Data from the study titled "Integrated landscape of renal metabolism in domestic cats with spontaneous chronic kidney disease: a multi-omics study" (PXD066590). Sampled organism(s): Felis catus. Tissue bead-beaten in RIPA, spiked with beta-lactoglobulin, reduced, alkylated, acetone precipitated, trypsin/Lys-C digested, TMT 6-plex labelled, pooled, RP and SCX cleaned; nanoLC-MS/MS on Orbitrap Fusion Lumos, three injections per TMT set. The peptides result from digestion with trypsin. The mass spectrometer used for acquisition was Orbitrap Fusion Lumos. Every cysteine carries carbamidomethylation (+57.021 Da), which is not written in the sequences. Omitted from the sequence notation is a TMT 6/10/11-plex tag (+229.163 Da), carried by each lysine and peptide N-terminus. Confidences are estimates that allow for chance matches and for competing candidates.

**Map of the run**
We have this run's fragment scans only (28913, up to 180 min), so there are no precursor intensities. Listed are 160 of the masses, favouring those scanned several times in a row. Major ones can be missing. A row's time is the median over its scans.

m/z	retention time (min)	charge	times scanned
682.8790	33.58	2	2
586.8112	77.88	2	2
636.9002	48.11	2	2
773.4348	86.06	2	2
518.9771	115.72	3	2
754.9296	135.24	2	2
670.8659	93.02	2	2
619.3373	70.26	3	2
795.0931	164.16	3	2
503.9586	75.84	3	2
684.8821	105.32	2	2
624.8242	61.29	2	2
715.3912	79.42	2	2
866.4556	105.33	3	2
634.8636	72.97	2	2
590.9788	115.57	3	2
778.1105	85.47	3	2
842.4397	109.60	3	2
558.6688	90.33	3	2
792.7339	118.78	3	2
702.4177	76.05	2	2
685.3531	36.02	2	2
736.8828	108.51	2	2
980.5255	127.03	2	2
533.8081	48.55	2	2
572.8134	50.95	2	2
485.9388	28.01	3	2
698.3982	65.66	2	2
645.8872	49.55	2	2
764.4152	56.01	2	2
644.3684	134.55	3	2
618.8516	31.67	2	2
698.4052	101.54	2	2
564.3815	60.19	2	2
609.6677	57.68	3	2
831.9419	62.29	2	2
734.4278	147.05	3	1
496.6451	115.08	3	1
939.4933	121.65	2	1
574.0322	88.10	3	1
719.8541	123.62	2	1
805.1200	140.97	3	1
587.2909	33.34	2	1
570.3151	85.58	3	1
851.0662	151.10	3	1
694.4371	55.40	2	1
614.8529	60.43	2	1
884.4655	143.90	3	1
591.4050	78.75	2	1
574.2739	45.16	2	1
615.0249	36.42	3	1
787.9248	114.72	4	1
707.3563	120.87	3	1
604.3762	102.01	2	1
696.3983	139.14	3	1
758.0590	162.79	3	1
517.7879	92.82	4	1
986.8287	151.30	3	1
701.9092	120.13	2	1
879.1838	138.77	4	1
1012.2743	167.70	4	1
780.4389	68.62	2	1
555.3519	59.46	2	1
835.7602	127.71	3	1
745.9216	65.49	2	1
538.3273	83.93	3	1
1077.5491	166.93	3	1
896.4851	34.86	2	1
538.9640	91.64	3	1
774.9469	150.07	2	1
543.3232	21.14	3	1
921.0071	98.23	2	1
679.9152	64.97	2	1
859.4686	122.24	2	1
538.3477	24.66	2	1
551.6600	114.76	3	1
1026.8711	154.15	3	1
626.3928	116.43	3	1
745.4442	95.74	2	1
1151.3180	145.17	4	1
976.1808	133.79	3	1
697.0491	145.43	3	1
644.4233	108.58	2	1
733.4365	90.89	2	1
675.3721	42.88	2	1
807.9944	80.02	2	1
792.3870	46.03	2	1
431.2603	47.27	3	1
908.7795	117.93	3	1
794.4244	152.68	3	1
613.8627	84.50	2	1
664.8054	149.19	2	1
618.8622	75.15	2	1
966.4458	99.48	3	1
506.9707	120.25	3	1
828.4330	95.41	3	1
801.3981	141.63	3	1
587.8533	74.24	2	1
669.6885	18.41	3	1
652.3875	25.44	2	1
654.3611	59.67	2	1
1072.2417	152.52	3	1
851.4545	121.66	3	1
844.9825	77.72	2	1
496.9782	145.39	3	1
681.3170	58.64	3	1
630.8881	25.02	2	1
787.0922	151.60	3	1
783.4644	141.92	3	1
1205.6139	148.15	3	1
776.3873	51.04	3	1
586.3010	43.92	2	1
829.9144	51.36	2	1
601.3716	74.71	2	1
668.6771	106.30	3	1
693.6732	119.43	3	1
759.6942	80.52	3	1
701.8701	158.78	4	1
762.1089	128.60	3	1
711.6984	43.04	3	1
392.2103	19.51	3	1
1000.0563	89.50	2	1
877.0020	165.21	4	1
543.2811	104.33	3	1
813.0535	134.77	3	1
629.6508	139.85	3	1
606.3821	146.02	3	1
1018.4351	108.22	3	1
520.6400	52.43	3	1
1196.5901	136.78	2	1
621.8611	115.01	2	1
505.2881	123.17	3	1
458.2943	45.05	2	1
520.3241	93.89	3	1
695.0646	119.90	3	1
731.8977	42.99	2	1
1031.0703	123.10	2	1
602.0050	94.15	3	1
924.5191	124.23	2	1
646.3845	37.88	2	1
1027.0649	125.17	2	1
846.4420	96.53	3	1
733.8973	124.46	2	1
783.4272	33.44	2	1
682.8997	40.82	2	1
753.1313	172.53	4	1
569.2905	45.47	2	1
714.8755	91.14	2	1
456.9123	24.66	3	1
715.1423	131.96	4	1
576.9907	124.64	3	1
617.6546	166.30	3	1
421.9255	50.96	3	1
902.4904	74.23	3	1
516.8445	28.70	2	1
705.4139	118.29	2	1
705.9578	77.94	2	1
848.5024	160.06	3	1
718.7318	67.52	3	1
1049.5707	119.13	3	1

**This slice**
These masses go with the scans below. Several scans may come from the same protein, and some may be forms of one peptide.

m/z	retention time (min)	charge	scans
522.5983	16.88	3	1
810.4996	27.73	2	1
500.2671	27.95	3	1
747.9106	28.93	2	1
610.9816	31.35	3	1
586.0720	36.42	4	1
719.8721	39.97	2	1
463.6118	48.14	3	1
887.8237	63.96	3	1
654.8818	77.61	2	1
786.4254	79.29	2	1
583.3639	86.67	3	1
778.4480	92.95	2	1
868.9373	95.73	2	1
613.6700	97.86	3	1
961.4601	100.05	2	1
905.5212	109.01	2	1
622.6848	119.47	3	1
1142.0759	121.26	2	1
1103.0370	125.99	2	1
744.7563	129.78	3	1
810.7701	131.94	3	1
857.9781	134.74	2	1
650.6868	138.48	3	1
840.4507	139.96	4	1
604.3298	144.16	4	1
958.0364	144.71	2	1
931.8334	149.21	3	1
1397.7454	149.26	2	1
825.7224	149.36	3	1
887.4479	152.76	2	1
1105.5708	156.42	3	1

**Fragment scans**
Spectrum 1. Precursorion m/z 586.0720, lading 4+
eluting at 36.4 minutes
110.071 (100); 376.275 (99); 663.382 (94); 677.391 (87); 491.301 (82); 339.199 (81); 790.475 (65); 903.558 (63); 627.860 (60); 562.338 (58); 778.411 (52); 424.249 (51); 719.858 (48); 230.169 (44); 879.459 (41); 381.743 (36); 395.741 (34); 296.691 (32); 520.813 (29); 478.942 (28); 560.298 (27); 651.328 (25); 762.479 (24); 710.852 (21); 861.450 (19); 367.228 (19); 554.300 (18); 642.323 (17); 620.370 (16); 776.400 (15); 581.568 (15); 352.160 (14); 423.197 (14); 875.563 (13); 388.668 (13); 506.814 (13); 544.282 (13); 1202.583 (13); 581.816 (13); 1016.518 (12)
Interpretation: HGPVGLLHVDAHTDTADK (near certain, 99%)
Peak annotations: 110.071 (immonium H), 376.275 (y(1)), 663.382 (y(4)), 677.391 (b(5)), 491.301 (y(2)), 339.199 (b(5)^2+), 790.475 (b(6)), 903.558 (b(7)), 627.860 (b(10)^2+), 562.338 (y(3)), 778.411 (y(5)), 424.249 (b(2)), 719.858 (y(11)^2+), 230.169 (cleaved tag), 879.459 (y(6)), 395.741 (b(6)^2+), 520.813 (b(8)^2+), 560.298 (b(14)^3+), 651.328 (y(10)^2+), 762.479 (a(6)), 710.852 (y(11)-H2O^2+), 861.450 (y(14)^2+), 367.228 (b(1)), 642.323 (y(10)-H2O^2+), 620.370 (b(4)), 776.400 (y(12)^2+), 581.568 (precursor-H2O^4+), 352.160 (internal HVD), 423.197 (internal HVDA), 875.563 (a(7)), 544.282 (y(8)^2+), 1202.583 (y(9)), 581.816 (precursor-NH3^4+), 1016.518 (y(7))

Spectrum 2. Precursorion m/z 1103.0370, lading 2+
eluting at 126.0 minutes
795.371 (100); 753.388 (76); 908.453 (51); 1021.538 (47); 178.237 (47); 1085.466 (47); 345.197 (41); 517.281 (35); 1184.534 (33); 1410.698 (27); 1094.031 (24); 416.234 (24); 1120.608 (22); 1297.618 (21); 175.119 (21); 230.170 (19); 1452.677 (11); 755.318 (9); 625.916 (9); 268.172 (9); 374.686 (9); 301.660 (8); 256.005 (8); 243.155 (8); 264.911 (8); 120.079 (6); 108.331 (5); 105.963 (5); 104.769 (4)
Interpretation: DATYDLIVGCDGAYSTVR (near certain, 99%)
Peak annotations: 795.371 (b(5)), 753.388 (y(7)), 908.453 (b(6)), 1021.538 (b(7)), 1085.466 (y(10)), 345.197 (b(1)), 517.281 (b(3)), 1184.534 (y(11)), 1410.698 (y(13)), 1094.031 (precursor-H2O^2+), 416.234 (b(2)), 1120.608 (b(8)), 1297.618 (y(12)), 175.119 (y(1)), 230.170 (cleaved tag), 1452.677 (b(11))

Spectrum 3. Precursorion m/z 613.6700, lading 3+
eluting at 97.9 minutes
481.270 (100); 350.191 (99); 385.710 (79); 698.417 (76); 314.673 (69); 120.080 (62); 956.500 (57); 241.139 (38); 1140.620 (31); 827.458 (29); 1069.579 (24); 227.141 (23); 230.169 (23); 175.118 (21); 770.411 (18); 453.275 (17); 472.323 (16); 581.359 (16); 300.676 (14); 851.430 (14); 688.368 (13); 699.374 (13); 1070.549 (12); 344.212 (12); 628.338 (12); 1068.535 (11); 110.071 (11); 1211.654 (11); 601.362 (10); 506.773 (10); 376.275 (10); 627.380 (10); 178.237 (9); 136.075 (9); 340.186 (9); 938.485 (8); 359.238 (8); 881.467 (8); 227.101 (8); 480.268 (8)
Interpretation: GGHFAALEEPELLAR (near certain, 99%)
Peak annotations: 481.270 (b(3)), 350.191 (b(5)^2+), 385.710 (b(6)^2+), 698.417 (y(6)), 314.673 (b(4)^2+), 120.080 (immonium F), 956.500 (y(8)), 241.139 (b(3)^2+), 1140.620 (y(10)), 827.458 (y(7)), 1069.579 (y(9)), 230.169 (cleaved tag), 175.118 (y(1)), 770.411 (b(6)), 453.275 (a(3)), 472.323 (y(4)), 699.374 (b(5)), 344.212 (b(2)), 628.338 (b(4)), 110.071 (immonium H), 1211.654 (y(11)), 601.362 (y(5)), 506.773 (b(8)^2+), 340.186 (internal PEL), 938.485 (y(8)-H2O), 359.238 (y(3)), 227.101 (internal EP)

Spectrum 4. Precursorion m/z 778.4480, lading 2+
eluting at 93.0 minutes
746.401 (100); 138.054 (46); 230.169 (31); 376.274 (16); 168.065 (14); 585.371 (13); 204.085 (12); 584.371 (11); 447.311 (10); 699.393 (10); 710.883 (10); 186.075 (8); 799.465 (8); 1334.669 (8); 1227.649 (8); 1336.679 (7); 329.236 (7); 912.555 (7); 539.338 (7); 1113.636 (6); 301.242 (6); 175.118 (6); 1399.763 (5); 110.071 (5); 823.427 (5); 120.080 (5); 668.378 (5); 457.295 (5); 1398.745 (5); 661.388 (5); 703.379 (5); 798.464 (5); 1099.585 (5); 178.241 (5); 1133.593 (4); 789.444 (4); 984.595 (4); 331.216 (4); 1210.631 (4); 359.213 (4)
Interpretation: VQGFQVEYK (near certain, 99%)
Peak annotations: 230.169 (cleaved tag), 376.274 (y(1)), 1227.649 (y(8)), 329.236 (b(1)), 539.338 (y(2)), 301.242 (a(1)), 120.080 (immonium F), 668.378 (y(3)), 457.295 (b(2)), 661.388 (b(4)), 1099.585 (y(7)), 789.444 (b(5)), 1210.631 (y(8)-NH3)

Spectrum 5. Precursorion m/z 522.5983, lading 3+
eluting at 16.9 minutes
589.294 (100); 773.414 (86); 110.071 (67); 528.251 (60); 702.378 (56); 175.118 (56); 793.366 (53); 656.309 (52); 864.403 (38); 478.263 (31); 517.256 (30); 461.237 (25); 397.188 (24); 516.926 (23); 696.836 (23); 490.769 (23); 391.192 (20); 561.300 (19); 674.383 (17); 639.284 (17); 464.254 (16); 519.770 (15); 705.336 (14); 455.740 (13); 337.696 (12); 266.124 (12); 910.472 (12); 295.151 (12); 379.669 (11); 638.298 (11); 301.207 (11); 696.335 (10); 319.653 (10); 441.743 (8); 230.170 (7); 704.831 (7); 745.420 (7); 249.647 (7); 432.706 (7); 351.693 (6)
Interpretation: ACQIAHQHTDR (near certain, 99%)
Peak annotations: 589.294 (b(3)), 773.414 (b(5)), 110.071 (immonium H), 528.251 (y(4)), 702.378 (b(4)), 175.118 (y(1)), 793.366 (y(6)), 656.309 (y(5)), 864.403 (y(7)), 517.256 (precursor-NH3^3+ isotope), 461.237 (b(2)), 397.188 (y(6)^2+), 516.926 (precursor-NH3^3+), 391.192 (y(3)), 561.300 (a(3)), 674.383 (a(4)), 639.284 (y(5)-NH3), 519.770 (b(7)^2+), 455.740 (b(6)^2+), 266.124 (internal HQ), 910.472 (b(6)), 638.298 (y(5)-H2O), 301.207 (b(1)), 696.335 (b(10)^2+), 319.653 (y(5)-H2O^2+), 230.170 (cleaved tag), 745.420 (a(5)), 432.706 (y(7)^2+)

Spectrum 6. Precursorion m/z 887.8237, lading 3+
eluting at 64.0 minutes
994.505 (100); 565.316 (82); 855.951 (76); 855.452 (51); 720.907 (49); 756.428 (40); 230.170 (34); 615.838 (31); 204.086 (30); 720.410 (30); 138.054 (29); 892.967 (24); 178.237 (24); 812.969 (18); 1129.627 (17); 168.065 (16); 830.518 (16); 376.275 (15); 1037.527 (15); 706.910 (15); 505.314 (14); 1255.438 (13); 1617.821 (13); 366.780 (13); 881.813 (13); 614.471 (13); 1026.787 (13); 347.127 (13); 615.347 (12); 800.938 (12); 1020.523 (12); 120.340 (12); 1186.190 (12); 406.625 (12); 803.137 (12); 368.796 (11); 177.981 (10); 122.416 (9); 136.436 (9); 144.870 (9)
Interpretation: ENKPSDTPLALESTNTEK (near certain, 99%)
Peak annotations: 565.316 (b(6)^2+), 720.907 (b(9)^2+), 756.428 (b(10)^2+), 230.170 (cleaved tag), 615.838 (b(7)^2+), 720.410 (y(4)), 812.969 (b(11)^2+), 1129.627 (b(6)), 830.518 (b(3)), 376.275 (y(1)), 1037.527 (y(7)), 505.314 (y(2)), 881.813 (precursor-H2O^3+)

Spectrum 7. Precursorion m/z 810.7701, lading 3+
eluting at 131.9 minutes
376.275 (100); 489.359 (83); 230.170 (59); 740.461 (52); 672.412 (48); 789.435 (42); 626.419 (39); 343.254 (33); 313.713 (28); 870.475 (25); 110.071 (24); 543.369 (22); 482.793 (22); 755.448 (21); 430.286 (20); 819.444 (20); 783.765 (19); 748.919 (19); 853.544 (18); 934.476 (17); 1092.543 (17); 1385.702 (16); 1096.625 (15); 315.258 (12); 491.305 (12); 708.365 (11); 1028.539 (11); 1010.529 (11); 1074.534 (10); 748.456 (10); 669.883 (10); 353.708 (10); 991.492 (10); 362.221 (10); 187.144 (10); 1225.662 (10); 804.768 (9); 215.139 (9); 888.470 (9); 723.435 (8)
Interpretation: ISIEM[+15.9949]N[+0.9840]GTLEDQLNHLK (near certain, 99%)
Peak annotations: 376.275 (y(1)), 489.359 (y(2)), 230.170 (cleaved tag), 740.461 (y(4)), 672.412 (b(4)), 789.435 (precursor-CH4SO^3+), 626.419 (y(3)), 343.254 (b(1)), 313.713 (y(3)^2+), 870.475 (b(6)-CH4SO), 110.071 (immonium H), 543.369 (b(3)), 482.793 (y(6)-NH3^2+), 755.448 (b(5)-CH4SO), 430.286 (b(2)), 819.444 (b(5)), 748.919 (y(11)^2+), 853.544 (y(5)), 934.476 (b(6)), 1092.543 (b(8)), 1385.702 (b(11)-CH4SO), 1096.625 (y(7)), 315.258 (a(1)), 491.305 (y(6)^2+), 1028.539 (b(8)-CH4SO), 1074.534 (b(8)-H2O), 669.883 (y(9)^2+), 991.492 (b(7)), 362.221 (y(4)-NH3^2+), 187.144 (internal TL-CO), 1225.662 (y(8)), 804.768 (precursor-H2O^3+), 215.139 (internal TL), 723.435 (y(4)-NH3)

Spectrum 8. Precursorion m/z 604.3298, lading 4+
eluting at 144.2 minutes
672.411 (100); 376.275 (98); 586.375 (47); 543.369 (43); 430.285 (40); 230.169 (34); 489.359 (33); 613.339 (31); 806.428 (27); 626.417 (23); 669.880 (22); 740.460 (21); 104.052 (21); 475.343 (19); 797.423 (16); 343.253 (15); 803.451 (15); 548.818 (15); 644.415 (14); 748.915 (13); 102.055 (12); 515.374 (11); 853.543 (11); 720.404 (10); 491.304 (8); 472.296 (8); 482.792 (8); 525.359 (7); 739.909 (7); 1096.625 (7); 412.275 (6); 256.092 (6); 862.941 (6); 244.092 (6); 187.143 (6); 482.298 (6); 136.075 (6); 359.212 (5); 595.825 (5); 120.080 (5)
Compared with scan 7, this peptide measures about 16.00 Da lighter. The peaks in common include scan 7's y(2), y(3), y(4), y(5), y(6)^2+, y(7), y(9)^2+ and y(11)^2+. Shifted by that mass: that scan's b(5) to 803.451.
Interpretation: ISIEMN[+0.9840]GTLEDQLNHLK (near certain, 99%)
Peak annotations: 672.411 (b(4)), 376.275 (y(1)), 543.369 (b(3)), 430.285 (b(2)), 230.169 (cleaved tag), 489.359 (y(2)), 613.339 (y(8)^2+), 806.428 (y(12)^2+), 626.417 (y(3)), 669.880 (y(9)^2+), 740.460 (y(4)), 104.052 (immonium M), 797.423 (y(12)-H2O^2+), 343.253 (b(1)), 803.451 (b(5)), 548.818 (y(7)^2+), 644.415 (a(4)), 748.915 (y(11)^2+), 102.055 (immonium E), 515.374 (a(3)), 853.543 (y(5)), 720.404 (y(10)^2+), 491.304 (y(6)^2+), 482.792 (y(6)-NH3^2+), 525.359 (b(3)-H2O), 739.909 (y(11)-H2O^2+), 1096.625 (y(7)), 412.275 (b(2)-H2O), 862.941 (y(13)-H2O^2+), 244.092 (internal DQ)

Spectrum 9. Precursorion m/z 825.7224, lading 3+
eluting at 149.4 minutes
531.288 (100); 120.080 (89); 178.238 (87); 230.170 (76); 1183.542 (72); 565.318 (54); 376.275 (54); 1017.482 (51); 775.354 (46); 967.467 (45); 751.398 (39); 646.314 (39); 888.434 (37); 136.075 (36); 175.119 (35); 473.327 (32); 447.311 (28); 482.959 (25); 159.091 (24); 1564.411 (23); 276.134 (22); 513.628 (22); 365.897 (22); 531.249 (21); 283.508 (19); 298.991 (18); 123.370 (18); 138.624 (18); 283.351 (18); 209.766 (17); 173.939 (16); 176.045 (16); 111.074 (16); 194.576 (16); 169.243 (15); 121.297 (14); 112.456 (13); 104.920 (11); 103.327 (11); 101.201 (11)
Interpretation: FSTWTDSEFQELEDGGLER (near certain, 99%)
Peak annotations: 531.288 (y(5)), 120.080 (immonium F), 230.170 (cleaved tag), 1183.542 (b(8)), 565.318 (b(3)), 1017.482 (y(9)), 775.354 (y(7)), 967.467 (b(6)), 751.398 (b(4)), 646.314 (y(6)), 888.434 (y(8)), 175.119 (y(1)), 159.091 (immonium W), 276.134 (internal FQ)

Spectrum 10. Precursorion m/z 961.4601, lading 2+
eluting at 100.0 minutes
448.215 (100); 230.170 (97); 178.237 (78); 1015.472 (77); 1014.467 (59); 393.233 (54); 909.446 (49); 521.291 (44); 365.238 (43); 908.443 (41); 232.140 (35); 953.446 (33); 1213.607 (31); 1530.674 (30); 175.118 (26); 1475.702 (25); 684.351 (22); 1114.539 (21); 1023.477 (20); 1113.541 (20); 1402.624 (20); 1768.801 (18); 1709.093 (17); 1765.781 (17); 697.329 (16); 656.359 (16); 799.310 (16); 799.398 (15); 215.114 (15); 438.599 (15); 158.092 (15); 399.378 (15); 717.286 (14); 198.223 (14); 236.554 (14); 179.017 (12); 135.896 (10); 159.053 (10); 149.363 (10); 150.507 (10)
Interpretation: YQYNTDVVFDSEGR (near certain, 99%)
Peak annotations: 448.215 (y(4)), 230.170 (cleaved tag), 1014.467 (b(6)), 393.233 (b(1)), 521.291 (b(2)), 365.238 (a(1)), 908.443 (y(8)), 232.140 (y(2)), 175.118 (y(1)), 684.351 (b(3)), 1114.539 (b(7) isotope), 1023.477 (y(9)), 1113.541 (b(7)), 656.359 (a(3)), 215.114 (y(2)-NH3), 158.092 (y(1)-NH3)

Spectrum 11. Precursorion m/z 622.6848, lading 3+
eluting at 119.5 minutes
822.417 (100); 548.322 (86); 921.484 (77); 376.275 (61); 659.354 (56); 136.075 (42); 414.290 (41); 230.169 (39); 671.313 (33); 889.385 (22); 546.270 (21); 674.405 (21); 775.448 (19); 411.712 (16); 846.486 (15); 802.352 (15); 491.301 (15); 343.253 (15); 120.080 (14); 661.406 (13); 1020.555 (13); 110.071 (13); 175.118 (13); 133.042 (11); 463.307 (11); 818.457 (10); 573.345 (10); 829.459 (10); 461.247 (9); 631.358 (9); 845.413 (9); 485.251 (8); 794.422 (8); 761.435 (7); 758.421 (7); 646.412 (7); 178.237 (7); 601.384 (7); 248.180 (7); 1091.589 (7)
Interpretation: DNSIYVVANIGDK (near certain, 99%)
Peak annotations: 822.417 (b(5)), 548.322 (y(3)), 921.484 (b(6)), 376.275 (y(1)), 659.354 (b(4)), 136.075 (immonium Y), 230.169 (cleaved tag), 546.270 (b(3)), 775.448 (y(5)), 846.486 (y(6)), 491.301 (y(2)), 661.406 (y(4)), 1020.555 (b(7)), 829.459 (y(6)-NH3), 631.358 (a(4)), 794.422 (a(5)), 758.421 (y(5)-NH3), 1091.589 (b(8))

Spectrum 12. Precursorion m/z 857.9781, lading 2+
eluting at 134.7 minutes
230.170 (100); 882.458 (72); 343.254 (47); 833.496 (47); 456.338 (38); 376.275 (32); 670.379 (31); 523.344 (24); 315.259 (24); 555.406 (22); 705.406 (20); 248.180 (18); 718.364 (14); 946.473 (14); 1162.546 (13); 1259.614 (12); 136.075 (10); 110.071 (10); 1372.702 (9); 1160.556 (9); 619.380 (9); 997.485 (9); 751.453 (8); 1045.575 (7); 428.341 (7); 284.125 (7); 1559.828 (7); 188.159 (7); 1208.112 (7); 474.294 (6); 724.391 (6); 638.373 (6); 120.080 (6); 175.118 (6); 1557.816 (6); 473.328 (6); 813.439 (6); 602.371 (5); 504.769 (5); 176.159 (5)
Interpretation: LIVYDPDYMK (near certain, 99%)
Peak annotations: 230.170 (cleaved tag), 882.458 (y(5)), 343.254 (b(1)), 833.496 (b(5)), 456.338 (b(2)), 376.275 (y(1)), 670.379 (y(3)), 315.259 (a(1)), 555.406 (b(3)), 1259.614 (y(8)), 136.075 (immonium Y), 1372.702 (y(9)), 1160.556 (y(7)), 997.485 (y(6)), 1045.575 (b(7)), 428.341 (a(2))

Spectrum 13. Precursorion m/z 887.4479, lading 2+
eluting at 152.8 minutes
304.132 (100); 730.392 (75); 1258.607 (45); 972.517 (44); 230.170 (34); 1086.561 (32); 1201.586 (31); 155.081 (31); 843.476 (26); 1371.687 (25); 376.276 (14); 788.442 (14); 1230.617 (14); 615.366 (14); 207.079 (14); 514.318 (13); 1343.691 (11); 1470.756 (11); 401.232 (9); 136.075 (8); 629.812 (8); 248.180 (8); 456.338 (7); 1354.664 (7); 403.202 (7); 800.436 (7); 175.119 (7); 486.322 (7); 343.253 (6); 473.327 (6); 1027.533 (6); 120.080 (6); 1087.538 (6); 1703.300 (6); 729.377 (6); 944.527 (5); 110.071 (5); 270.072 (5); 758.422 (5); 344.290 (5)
Interpretation: GNLTDLENN[+0.9840]GIVPGM (very likely, 95%)
Peak annotations: 304.132 (y(3)), 730.392 (b(5)), 1258.607 (b(10)), 972.517 (b(7)), 230.170 (cleaved tag), 1086.561 (b(8)), 1201.586 (b(9)), 155.081 (internal PG), 843.476 (b(6)), 1371.687 (b(11)), 1230.617 (a(10)), 615.366 (b(4)), 207.079 (y(2)), 514.318 (b(3)), 1343.691 (a(11)), 1470.756 (b(12)), 401.232 (b(2)), 1354.664 (b(11)-NH3), 403.202 (y(4)), 486.322 (a(3)), 944.527 (a(7))

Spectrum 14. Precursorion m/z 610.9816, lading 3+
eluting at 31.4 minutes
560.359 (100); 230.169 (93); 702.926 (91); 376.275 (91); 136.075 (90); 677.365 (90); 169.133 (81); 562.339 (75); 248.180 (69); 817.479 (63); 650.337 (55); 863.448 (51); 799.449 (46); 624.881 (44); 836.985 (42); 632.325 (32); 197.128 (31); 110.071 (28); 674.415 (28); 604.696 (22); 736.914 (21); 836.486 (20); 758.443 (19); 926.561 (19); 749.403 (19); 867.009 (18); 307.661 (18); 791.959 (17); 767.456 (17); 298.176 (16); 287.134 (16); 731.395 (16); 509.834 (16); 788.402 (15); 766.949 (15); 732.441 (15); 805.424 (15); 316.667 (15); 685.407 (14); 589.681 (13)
Interpretation: M[+15.9949]ATTVNYQDGEK (near certain, 99%)
Peak annotations: 230.169 (cleaved tag), 376.275 (y(1)), 136.075 (immonium Y), 677.365 (y(4)), 562.339 (y(3)), 650.337 (b(4)), 863.448 (b(6)), 799.449 (b(6)-CH4SO), 632.325 (b(4)-H2O), 749.403 (b(5)), 731.395 (b(5)-H2O), 788.402 (y(5)-NH3), 805.424 (y(5)), 685.407 (b(5)-CH4SO)

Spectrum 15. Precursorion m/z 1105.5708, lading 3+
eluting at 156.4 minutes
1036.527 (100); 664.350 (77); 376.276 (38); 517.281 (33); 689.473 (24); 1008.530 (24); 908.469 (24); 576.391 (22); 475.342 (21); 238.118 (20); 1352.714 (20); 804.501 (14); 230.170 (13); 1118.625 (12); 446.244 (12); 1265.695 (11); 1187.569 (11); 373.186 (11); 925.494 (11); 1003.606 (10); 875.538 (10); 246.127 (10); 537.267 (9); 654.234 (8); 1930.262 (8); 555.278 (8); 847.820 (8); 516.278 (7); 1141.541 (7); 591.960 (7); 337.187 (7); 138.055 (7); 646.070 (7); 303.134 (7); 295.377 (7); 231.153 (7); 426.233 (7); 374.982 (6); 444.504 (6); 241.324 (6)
Interpretation: ESAFPFQPGTVAEVCISFDQADLTVK (near certain, 99%)
Peak annotations: 1036.527 (b(7)), 664.350 (b(4)), 376.276 (y(1)), 517.281 (b(3)), 689.473 (y(4)), 1008.530 (a(7)), 908.469 (b(6)), 576.391 (y(3)), 475.342 (y(2)), 1352.714 (y(10)), 804.501 (y(5)), 230.170 (cleaved tag), 1118.625 (y(8)), 446.244 (b(2)), 1265.695 (y(9)), 373.186 (internal PFQ), 1003.606 (y(7)), 875.538 (y(6)), 555.278 (internal PGTVAE), 426.233 (internal PGTVA)

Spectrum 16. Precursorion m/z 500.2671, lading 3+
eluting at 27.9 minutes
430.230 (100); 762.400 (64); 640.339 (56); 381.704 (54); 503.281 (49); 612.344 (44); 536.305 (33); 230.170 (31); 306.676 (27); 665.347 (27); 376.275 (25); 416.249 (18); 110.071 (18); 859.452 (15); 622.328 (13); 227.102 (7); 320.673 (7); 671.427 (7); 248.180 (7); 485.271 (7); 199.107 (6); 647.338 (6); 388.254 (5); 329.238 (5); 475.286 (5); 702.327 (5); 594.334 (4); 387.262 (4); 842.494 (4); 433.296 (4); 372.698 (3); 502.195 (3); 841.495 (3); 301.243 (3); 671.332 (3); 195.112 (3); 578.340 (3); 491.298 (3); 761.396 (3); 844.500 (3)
Interpretation: WSHPPECK (near certain, 99%)
Peak annotations: 430.230 (y(5)^2+), 762.400 (y(4)), 640.339 (b(3)), 381.704 (y(4)^2+), 503.281 (b(2)), 612.344 (a(3)), 536.305 (y(2)), 230.170 (cleaved tag), 665.347 (y(3)), 376.275 (y(1)), 416.249 (b(1)), 110.071 (immonium H), 859.452 (y(5)), 622.328 (b(3)-H2O), 227.102 (internal PE), 320.673 (b(3)^2+), 485.271 (b(2)-H2O), 199.107 (internal PE-CO), 647.338 (y(3)-H2O), 388.254 (a(1)), 475.286 (a(2)), 372.698 (y(4)-H2O^2+), 195.112 (internal PP)

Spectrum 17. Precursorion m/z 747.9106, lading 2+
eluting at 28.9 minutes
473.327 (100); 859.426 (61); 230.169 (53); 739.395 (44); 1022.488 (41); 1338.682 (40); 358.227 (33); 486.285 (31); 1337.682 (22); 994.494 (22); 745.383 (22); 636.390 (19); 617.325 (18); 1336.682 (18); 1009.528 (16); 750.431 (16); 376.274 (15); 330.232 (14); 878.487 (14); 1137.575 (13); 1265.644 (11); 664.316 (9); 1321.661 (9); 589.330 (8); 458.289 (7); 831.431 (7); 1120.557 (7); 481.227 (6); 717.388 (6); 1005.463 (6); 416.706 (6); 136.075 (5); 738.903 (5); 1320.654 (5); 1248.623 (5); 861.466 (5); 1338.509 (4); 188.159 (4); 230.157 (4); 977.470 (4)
Interpretation: QQMQNYPK (near certain, 99%)
Peak annotations: 473.327 (y(2)), 859.426 (b(5)), 230.169 (cleaved tag), 739.395 (precursor-NH3^2+), 1022.488 (b(6)), 358.227 (b(1)), 486.285 (b(2)), 994.494 (a(6)), 745.383 (b(4)), 636.390 (y(3)), 617.325 (b(3)), 1009.528 (y(6)), 750.431 (y(4)), 376.274 (y(1)), 330.232 (a(1)), 878.487 (y(5)), 589.330 (a(3)), 458.289 (a(2)), 831.431 (a(5)), 1120.557 (y(7)-NH3), 717.388 (a(4)), 1005.463 (b(6)-NH3), 136.075 (immonium Y), 738.903 (precursor-H2O^2+), 861.466 (y(5)-NH3)

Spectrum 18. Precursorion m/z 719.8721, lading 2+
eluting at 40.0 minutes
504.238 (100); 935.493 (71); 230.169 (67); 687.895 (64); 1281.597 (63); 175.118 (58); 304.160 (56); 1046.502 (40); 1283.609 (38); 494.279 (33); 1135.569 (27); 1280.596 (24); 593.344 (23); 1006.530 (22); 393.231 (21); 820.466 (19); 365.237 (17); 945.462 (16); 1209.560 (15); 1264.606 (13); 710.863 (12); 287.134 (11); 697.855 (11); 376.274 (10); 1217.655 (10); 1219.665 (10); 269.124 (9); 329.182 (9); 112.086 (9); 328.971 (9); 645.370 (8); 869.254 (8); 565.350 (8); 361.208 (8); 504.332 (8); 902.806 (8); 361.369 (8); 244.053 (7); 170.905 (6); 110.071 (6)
Interpretation: YTVQVDAEER (near certain, 99%)
Peak annotations: 504.238 (y(4)), 935.493 (b(6)), 230.169 (cleaved tag), 175.118 (y(1)), 304.160 (y(2)), 1046.502 (y(9)), 494.279 (b(2)), 1135.569 (b(8)), 593.344 (b(3)), 1006.530 (b(7)), 393.231 (b(1)), 820.466 (b(5)), 365.237 (a(1)), 945.462 (y(8)), 1264.606 (b(9)), 710.863 (precursor-H2O^2+), 287.134 (y(2)-NH3), 112.086 (immonium R-NH3), 565.350 (a(3))

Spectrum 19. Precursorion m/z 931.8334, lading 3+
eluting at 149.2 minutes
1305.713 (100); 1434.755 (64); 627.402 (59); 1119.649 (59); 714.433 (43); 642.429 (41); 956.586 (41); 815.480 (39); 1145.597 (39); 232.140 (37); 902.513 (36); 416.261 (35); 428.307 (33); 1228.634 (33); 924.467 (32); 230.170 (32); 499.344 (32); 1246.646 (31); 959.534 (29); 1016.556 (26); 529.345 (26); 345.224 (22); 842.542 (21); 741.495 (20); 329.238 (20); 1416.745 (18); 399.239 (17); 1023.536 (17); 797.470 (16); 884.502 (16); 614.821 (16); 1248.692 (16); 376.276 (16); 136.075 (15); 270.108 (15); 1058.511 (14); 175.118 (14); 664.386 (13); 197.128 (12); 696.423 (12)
Interpretation: VVAQSTSGGETIEGEYNTVLLAIGR (near certain, 99%)
Peak annotations: 1305.713 (y(12)), 1434.755 (y(13)), 627.402 (b(4)), 1119.649 (y(10)), 714.433 (b(5)), 642.429 (y(6)), 956.586 (y(9)), 815.480 (b(6)), 1145.597 (b(10)), 232.140 (y(2)), 902.513 (b(7)), 416.261 (y(4)), 428.307 (b(2)), 1228.634 (b(11)-H2O), 230.170 (cleaved tag), 499.344 (b(3)), 1246.646 (b(11)), 959.534 (b(8)), 1016.556 (b(9)), 529.345 (y(5)), 345.224 (y(3)), 842.542 (y(8)), 741.495 (y(7)), 329.238 (b(1)), 1416.745 (y(13)-H2O), 797.470 (b(6)-H2O), 884.502 (b(7)-H2O), 1248.692 (y(11)), 136.075 (immonium Y), 175.118 (y(1)), 696.423 (b(5)-H2O)

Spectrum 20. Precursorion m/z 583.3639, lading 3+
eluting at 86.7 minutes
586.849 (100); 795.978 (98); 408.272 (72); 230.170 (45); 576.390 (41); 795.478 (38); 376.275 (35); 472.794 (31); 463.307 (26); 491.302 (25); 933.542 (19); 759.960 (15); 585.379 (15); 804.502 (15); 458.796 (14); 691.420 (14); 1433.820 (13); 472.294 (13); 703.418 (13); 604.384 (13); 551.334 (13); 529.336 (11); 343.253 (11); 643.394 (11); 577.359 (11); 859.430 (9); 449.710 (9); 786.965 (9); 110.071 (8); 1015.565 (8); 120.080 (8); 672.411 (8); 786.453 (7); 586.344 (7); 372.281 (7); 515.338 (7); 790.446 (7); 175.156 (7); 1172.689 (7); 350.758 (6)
Interpretation: LKDELDISK (near certain, 99%)
Peak annotations: 586.849 (b(6)^2+), 408.272 (b(3)^2+), 230.170 (cleaved tag), 576.390 (y(3)), 376.275 (y(1)), 472.794 (b(4)^2+), 463.307 (y(2)), 933.542 (y(6)), 804.502 (y(5)), 691.420 (y(4)), 703.418 (y(8)^2+), 529.336 (b(5)^2+), 343.253 (b(1)), 643.394 (b(7)^2+), 577.359 (precursor-H2O^3+), 1172.689 (b(6)), 350.758 (b(2)^2+)

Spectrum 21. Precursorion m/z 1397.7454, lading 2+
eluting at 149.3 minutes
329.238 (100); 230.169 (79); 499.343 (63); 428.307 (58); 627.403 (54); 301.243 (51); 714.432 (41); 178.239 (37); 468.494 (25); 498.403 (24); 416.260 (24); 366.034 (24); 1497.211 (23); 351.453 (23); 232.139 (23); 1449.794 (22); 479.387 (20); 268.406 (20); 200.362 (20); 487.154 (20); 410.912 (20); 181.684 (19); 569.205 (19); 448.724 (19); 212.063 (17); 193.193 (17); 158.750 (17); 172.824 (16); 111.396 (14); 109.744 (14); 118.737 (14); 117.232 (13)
Interpretation: VVAQSTSGGETIEGEYNTVLLAIGR at M+1 (very likely, 90%)
Peak annotations: 329.238 (b(1)), 230.169 (cleaved tag), 499.343 (b(3)), 428.307 (b(2)), 627.403 (b(4)), 301.243 (a(1)), 714.432 (b(5)), 416.260 (y(4)), 232.139 (y(2))

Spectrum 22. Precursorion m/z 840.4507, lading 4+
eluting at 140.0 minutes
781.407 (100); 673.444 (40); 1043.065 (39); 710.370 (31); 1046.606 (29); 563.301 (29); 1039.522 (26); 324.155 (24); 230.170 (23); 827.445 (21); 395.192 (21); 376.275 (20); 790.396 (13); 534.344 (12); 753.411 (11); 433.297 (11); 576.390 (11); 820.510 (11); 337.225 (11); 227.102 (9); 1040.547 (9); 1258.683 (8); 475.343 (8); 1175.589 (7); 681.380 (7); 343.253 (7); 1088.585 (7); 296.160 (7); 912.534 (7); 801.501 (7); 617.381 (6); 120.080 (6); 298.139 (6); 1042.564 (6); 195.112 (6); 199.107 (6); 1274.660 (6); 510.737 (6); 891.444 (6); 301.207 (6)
Interpretation: AFDFAPPEAVPEQKDPDPEFPTVK (near certain, 99%)
Peak annotations: 781.407 (b(5)), 673.444 (y(4)), 1043.065 (y(14)^2+), 710.370 (b(4)), 1046.606 (y(7)), 563.301 (b(3)), 324.155 (internal PPE), 230.170 (cleaved tag), 827.445 (internal PEQKD), 395.192 (internal APPE), 376.275 (y(1)), 753.411 (a(5)), 576.390 (y(3)), 820.510 (y(5)), 337.225 (y(4)^2+), 227.102 (internal PE), 1258.683 (y(9)), 475.343 (y(2)), 1175.589 (b(9)), 120.080 (immonium F), 298.139 (internal PEA), 195.112 (internal PP), 199.107 (internal PT), 1274.660 (b(10)), 301.207 (b(1))

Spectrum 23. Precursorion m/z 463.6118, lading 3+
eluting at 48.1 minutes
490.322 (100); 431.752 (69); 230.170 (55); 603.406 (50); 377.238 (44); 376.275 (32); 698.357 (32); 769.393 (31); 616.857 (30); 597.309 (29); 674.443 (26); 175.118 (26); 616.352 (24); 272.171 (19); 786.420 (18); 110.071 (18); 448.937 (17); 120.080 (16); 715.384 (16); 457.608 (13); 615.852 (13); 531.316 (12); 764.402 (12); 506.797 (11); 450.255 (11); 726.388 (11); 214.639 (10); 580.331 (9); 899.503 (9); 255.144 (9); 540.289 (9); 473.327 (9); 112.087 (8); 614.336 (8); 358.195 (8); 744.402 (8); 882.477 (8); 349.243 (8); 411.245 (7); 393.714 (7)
Interpretation: FLIATGERPR (near certain, 99%)
Peak annotations: 490.322 (b(2)), 230.170 (cleaved tag), 603.406 (b(3)), 377.238 (b(1)), 698.357 (y(6)-NH3), 769.393 (y(7)-NH3), 597.309 (y(5)-NH3), 674.443 (b(4)), 175.118 (y(1)), 272.171 (y(2)), 786.420 (y(7)), 120.080 (immonium F), 715.384 (y(6)), 457.608 (precursor-H2O^3+), 506.797 (y(9)^2+), 450.255 (y(8)^2+), 214.639 (y(3)^2+), 899.503 (y(8)), 255.144 (y(2)-NH3), 540.289 (y(4)-NH3), 112.087 (immonium R-NH3), 614.336 (y(5)), 358.195 (y(6)^2+), 882.477 (y(8)-NH3), 349.243 (a(1)), 411.245 (y(3)-NH3), 393.714 (y(7)^2+)

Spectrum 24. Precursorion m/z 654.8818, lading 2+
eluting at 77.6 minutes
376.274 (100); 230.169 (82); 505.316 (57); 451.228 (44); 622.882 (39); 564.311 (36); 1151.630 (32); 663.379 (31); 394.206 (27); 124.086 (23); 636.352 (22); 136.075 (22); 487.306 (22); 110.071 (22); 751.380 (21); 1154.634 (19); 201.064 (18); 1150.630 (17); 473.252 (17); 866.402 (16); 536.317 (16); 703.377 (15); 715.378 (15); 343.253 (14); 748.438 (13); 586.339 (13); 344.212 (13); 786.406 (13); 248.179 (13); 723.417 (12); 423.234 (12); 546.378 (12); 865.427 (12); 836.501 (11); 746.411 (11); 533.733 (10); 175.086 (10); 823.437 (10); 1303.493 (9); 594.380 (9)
Interpretation: NELEAFK (near certain, 99%)
Peak annotations: 376.274 (y(1)), 230.169 (cleaved tag), 473.252 (b(2)), 715.378 (b(4)), 586.339 (b(3)), 344.212 (b(1)), 786.406 (b(5)), 723.417 (y(4)), 836.501 (y(5)), 594.380 (y(3))

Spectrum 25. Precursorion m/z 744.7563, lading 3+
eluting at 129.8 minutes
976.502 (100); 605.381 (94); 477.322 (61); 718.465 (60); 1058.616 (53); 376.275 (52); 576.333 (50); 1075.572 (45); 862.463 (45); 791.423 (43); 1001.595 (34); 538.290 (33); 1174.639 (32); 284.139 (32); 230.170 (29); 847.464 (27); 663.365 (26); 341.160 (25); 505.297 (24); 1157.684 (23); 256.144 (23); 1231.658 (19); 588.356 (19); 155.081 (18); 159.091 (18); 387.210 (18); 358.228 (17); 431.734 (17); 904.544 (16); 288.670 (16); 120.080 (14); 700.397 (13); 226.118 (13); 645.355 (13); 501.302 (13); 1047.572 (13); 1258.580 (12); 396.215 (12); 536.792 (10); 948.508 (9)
Interpretation: QFASQANVVGPWIQTK (near certain, 99%)
Peak annotations: 976.502 (b(7)), 605.381 (y(3)), 477.322 (y(2)), 718.465 (y(4)), 1058.616 (y(7)), 376.275 (y(1)), 576.333 (b(3)), 1075.572 (b(8)), 862.463 (b(6)), 791.423 (b(5)), 1001.595 (y(6)), 1174.639 (b(9)), 284.139 (internal PW), 230.170 (cleaved tag), 663.365 (b(4)), 341.160 (internal GPW), 505.297 (b(2)), 1157.684 (y(8)), 256.144 (internal PW-CO), 1231.658 (b(10)), 588.356 (y(3)-NH3), 155.081 (internal GP), 159.091 (immonium W), 358.228 (b(1)), 904.544 (y(5)), 120.080 (immonium F), 645.355 (b(4)-H2O), 501.302 (y(6)^2+), 1047.572 (a(8)), 948.508 (a(7))

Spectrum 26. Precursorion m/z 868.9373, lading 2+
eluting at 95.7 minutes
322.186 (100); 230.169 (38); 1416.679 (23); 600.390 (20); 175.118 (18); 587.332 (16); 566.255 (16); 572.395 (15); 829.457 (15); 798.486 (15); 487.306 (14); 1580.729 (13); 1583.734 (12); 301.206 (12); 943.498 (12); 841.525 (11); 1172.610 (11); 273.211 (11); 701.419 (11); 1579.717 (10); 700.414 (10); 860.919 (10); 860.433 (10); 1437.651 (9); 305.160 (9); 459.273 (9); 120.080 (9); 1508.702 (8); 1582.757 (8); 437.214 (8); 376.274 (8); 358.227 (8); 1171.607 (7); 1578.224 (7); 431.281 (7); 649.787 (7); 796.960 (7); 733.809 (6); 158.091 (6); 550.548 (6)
Interpretation: AGTQIENIDEDFR (near certain, 99%)
Peak annotations: 322.186 (y(2)), 230.169 (cleaved tag), 175.118 (y(1)), 587.332 (b(4)), 566.255 (y(4)), 829.457 (b(6)), 301.206 (b(1)), 943.498 (b(7)), 273.211 (a(1)), 700.414 (b(5)), 305.160 (y(2)-NH3), 459.273 (b(3)), 120.080 (immonium F), 437.214 (y(3)), 358.227 (b(2)), 1171.607 (b(9)), 431.281 (a(3)), 158.091 (y(1)-NH3)

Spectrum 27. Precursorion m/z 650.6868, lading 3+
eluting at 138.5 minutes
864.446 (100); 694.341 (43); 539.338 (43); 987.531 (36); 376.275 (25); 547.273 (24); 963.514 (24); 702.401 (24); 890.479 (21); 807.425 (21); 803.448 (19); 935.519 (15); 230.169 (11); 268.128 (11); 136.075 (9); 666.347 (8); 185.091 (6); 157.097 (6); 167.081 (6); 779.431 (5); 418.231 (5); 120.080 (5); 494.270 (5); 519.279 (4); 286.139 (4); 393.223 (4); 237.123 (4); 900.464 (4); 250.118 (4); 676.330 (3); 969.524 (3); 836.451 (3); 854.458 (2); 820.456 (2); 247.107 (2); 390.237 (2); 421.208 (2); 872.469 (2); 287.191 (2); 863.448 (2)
Interpretation: GMEFLGVPSTYYK (near certain, 99%)
Peak annotations: 864.446 (b(6)), 694.341 (b(4)), 539.338 (y(2)), 987.531 (y(6)), 376.275 (y(1)), 547.273 (b(3)), 963.514 (b(7)), 702.401 (y(3)), 890.479 (y(5)), 807.425 (b(5)), 803.448 (y(4)), 935.519 (a(7)), 230.169 (cleaved tag), 268.128 (internal PST-H2O), 136.075 (immonium Y), 666.347 (a(4)), 185.091 (internal PS), 157.097 (internal GV), 167.081 (internal PS-H2O), 779.431 (a(5)), 418.231 (b(2)), 120.080 (immonium F), 494.270 (y(6)^2+), 519.279 (a(3)), 286.139 (internal PST), 393.223 (y(4)-H2O^2+), 676.330 (b(4)-H2O), 969.524 (y(6)-H2O), 836.451 (a(6)), 390.237 (a(2)), 872.469 (y(5)-H2O), 287.191 (b(1))

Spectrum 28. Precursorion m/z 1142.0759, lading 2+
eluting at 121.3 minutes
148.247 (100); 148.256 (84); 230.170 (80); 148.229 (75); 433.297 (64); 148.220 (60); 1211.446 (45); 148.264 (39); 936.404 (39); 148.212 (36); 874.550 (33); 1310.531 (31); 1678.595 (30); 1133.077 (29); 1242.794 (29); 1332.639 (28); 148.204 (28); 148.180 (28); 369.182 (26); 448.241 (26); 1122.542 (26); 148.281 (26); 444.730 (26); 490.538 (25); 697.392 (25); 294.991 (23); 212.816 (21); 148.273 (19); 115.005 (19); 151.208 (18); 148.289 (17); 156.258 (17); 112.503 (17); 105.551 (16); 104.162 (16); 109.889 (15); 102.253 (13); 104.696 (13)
Interpretation: MSNEEDCDVVINTLGK at M+1 (toss-up, 55%); something else (toss-up, 45%)
Peak annotations: 230.170 (cleaved tag), 433.297 (y(2)), 874.550 (y(6)), 1133.077 (precursor-NH3^2+), 448.241 (b(2))

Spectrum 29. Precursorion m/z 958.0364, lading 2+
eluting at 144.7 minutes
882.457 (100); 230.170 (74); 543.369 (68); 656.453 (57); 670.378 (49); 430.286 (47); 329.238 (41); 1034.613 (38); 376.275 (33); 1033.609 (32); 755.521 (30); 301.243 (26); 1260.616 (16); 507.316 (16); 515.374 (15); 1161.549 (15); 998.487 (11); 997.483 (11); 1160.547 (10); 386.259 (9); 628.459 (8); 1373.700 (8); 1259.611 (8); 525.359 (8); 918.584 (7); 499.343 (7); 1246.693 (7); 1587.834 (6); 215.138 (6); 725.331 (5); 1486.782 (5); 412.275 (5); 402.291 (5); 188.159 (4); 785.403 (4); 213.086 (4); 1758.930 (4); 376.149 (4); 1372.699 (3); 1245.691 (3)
Relative to scan 12, the neutral mass is about 200.12 Da heavier. Recurring here: that scan's y(1), y(3), y(5), y(6), y(7), y(8) and y(9). Shifted by that mass: scan 12's b(1) to 543.369 (b(3) here), b(2) to 656.453 (b(4) here), b(3) to 755.521 (b(5) here), b(5) to 1033.609 (b(7) here), b(7) to 1245.691 (b(9) here).
Interpretation: VTLIVYDPDYMK (near certain, 99%)
Peak annotations: 882.457 (y(5)), 230.170 (cleaved tag), 543.369 (b(3)), 656.453 (b(4)), 670.378 (y(3)), 430.286 (b(2)), 329.238 (b(1)), 1034.613 (b(7) isotope), 376.275 (y(1)), 1033.609 (b(7)), 755.521 (b(5)), 301.243 (a(1)), 507.316 (y(2)), 515.374 (a(3)), 998.487 (y(6) isotope), 997.483 (y(6)), 1160.547 (y(7)), 628.459 (a(4)), 1259.611 (y(8)), 525.359 (b(3)-H2O), 918.584 (b(6)), 215.138 (internal TL), 412.275 (b(2)-H2O), 402.291 (a(2)), 785.403 (y(4)), 213.086 (internal DP), 376.149 (internal YDP), 1372.699 (y(9)), 1245.691 (b(9))

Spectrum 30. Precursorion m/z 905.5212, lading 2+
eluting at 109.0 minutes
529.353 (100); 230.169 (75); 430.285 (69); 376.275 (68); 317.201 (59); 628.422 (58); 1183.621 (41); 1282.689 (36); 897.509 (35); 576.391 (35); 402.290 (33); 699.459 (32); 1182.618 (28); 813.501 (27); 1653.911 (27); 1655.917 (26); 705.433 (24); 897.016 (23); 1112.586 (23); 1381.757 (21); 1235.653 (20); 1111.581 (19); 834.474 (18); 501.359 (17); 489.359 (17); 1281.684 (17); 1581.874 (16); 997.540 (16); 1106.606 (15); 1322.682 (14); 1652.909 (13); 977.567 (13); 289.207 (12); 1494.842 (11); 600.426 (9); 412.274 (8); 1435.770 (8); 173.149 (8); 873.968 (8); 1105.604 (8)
Interpretation: SIVVANYEESIK (near certain, 99%)
Peak annotations: 529.353 (b(3)), 230.169 (cleaved tag), 430.285 (b(2)), 376.275 (y(1)), 317.201 (b(1)), 628.422 (b(4)), 576.391 (y(3)), 402.290 (a(2)), 699.459 (b(5)), 1182.618 (y(8)), 813.501 (b(6)), 705.433 (y(4)), 1112.586 (y(7) isotope), 1111.581 (y(7)), 834.474 (y(5)), 501.359 (a(3)), 489.359 (y(2)), 1281.684 (y(9)), 997.540 (y(6)), 289.207 (a(1)), 600.426 (a(4)), 412.274 (b(2)-H2O), 1105.604 (b(8))

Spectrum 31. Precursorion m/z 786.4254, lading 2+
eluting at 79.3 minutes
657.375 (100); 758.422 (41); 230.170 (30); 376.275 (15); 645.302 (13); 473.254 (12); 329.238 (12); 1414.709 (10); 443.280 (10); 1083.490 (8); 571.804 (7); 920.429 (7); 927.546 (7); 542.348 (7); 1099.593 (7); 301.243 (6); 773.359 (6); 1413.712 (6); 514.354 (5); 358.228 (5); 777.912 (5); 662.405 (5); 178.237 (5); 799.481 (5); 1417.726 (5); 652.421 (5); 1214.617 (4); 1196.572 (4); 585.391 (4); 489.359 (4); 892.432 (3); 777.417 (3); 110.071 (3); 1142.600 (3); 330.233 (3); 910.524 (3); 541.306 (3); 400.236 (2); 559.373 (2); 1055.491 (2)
Interpretation: QDGDQFYIK (near certain, 99%)
Peak annotations: 230.170 (cleaved tag), 376.275 (y(1)), 645.302 (b(4)), 473.254 (b(2)), 1083.490 (b(7)), 920.429 (b(6)), 927.546 (y(5)), 1099.593 (y(7)), 773.359 (b(5)), 358.228 (b(1)), 777.912 (precursor-NH3^2+), 799.481 (y(4)), 652.421 (y(3)), 1214.617 (y(8)), 1196.572 (b(8)), 489.359 (y(2)), 892.432 (a(6)), 777.417 (precursor-H2O^2+), 330.233 (a(1)), 910.524 (y(5)-NH3), 1055.491 (a(7))

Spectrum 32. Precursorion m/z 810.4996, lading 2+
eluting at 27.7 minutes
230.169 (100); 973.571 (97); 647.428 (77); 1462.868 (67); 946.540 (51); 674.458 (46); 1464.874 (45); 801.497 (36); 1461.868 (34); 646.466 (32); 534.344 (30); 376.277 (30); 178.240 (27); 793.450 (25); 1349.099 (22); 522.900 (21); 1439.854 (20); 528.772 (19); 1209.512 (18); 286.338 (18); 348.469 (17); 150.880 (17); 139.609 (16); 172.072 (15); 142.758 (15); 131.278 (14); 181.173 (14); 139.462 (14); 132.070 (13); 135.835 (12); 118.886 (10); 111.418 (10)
Interpretation: SKPSDLGTK (very likely, 95%)
Peak annotations: 230.169 (cleaved tag), 973.571 (b(5)), 647.428 (y(4)), 946.540 (y(7)), 674.458 (b(2)), 801.497 (precursor-H2O^2+), 646.466 (a(2)), 534.344 (y(3)), 376.277 (y(1))

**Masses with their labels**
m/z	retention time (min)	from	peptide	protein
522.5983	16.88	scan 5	ACQIAHQHTDR	CYP4A11
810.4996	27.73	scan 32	SKPSDLGTK	STIP1
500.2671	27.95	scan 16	WSHPPECK	CFH
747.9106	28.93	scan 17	QQMQNYPK	CD63
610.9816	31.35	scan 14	M[+15.9949]ATTVNYQDGEK	CFH
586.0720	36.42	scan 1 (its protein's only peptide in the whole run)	HGPVGLLHVDAHTDTADK	AGMAT (rests on one peptide)
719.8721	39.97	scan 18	YTVQVDAEER	ATP5PD
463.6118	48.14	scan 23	FLIATGERPR	TXNRD1
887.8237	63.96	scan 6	ENKPSDTPLALESTNTEK	HUWE1
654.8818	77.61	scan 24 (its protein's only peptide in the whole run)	NELEAFK	CDC37L1 (rests on one peptide)
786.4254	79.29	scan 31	QDGDQFYIK	CRABP1
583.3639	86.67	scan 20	LKDELDISK	BCAP31
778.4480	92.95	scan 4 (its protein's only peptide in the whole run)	VQGFQVEYK	STAU1 (rests on one peptide)
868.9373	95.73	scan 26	AGTQIENIDEDFR	ACTN4
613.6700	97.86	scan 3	GGHFAALEEPELLAR	EPHX1
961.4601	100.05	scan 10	YQYNTDVVFDSEGR	a variant or close relative of VNN1
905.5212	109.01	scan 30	SIVVANYEESIK	HPD
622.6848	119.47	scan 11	DNSIYVVANIGDK	a variant or close relative of VNN1
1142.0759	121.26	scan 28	MSNEEDCDVVINTLGK at M+1 (uncertain)	PIGR, if the peptide is right
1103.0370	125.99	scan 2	DATYDLIVGCDGAYSTVR	KMO
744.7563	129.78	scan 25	QFASQANVVGPWIQTK	ACTN4
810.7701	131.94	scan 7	ISIEM[+15.9949]N[+0.9840]GTLEDQLNHLK	ACTN4
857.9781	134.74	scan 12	LIVYDPDYMK	CYP4A11
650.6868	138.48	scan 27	GMEFLGVPSTYYK	HPD
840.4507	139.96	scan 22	AFDFAPPEAVPEQKDPDPEFPTVK	PGM2
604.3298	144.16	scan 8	ISIEMN[+0.9840]GTLEDQLNHLK	ACTN4
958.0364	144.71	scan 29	VTLIVYDPDYMK	CYP4A11
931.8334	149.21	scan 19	VVAQSTSGGETIEGEYNTVLLAIGR	TXNRD1
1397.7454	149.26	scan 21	VVAQSTSGGETIEGEYNTVLLAIGR at M+1	TXNRD1
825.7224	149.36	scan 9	FSTWTDSEFQELEDGGLER	EPHX1
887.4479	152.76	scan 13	GNLTDLENN[+0.9840]GIVPGM	HPD
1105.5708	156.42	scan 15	ESAFPFQPGTVAEVCISFDQADLTVK	LGALS1

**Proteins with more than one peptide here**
- Scans 3 and 9: 2 peptides of Epoxide hydrolase N-terminal domain-containing protein (EPHX1, A0ABI7WRD4). These scans cover residues 604-622 and 701-715 of its 727 residues.
- Scans 5, 12 and 29: 3 peptides of Cytochrome P450 family 4 subfamily A member 11 (CYP4A11, A0ABI7ZPL5). These scans cover residues 95-106 and 255-265 of its 510 residues.
- Scans 7, 8, 25 and 26: 3 peptides of Actinin alpha 4 (ACTN4, A0ABI8AA22). These scans cover residues 180-192, 766-781 and 788-804 of its 1078 residues.
- Scans 10 and 11: 2 peptides of Pantetheinase (VNN1, A0ABI7XA64) or of its close relatives.
- Scans 13, 27 and 30: 3 peptides of 4-hydroxyphenylpyruvate dioxygenase (HPD, A0ABI7Z1G3). These scans cover residues 226-237, 285-297 and 379-393 of its 393 residues.
- Scans 14 and 16: 2 peptides of Sushi domain-containing protein (CFH, A0ABI7ZF47). These scans cover residues 822-833 and 985-992 of its 1181 residues.
- Scans 19, 21 and 23: 2 peptides of Thioredoxin reductase 1, cytoplasmic (TXNRD1, A0ABI7XWG7). These scans cover residues 322-331 and 434-458 of its 662 residues.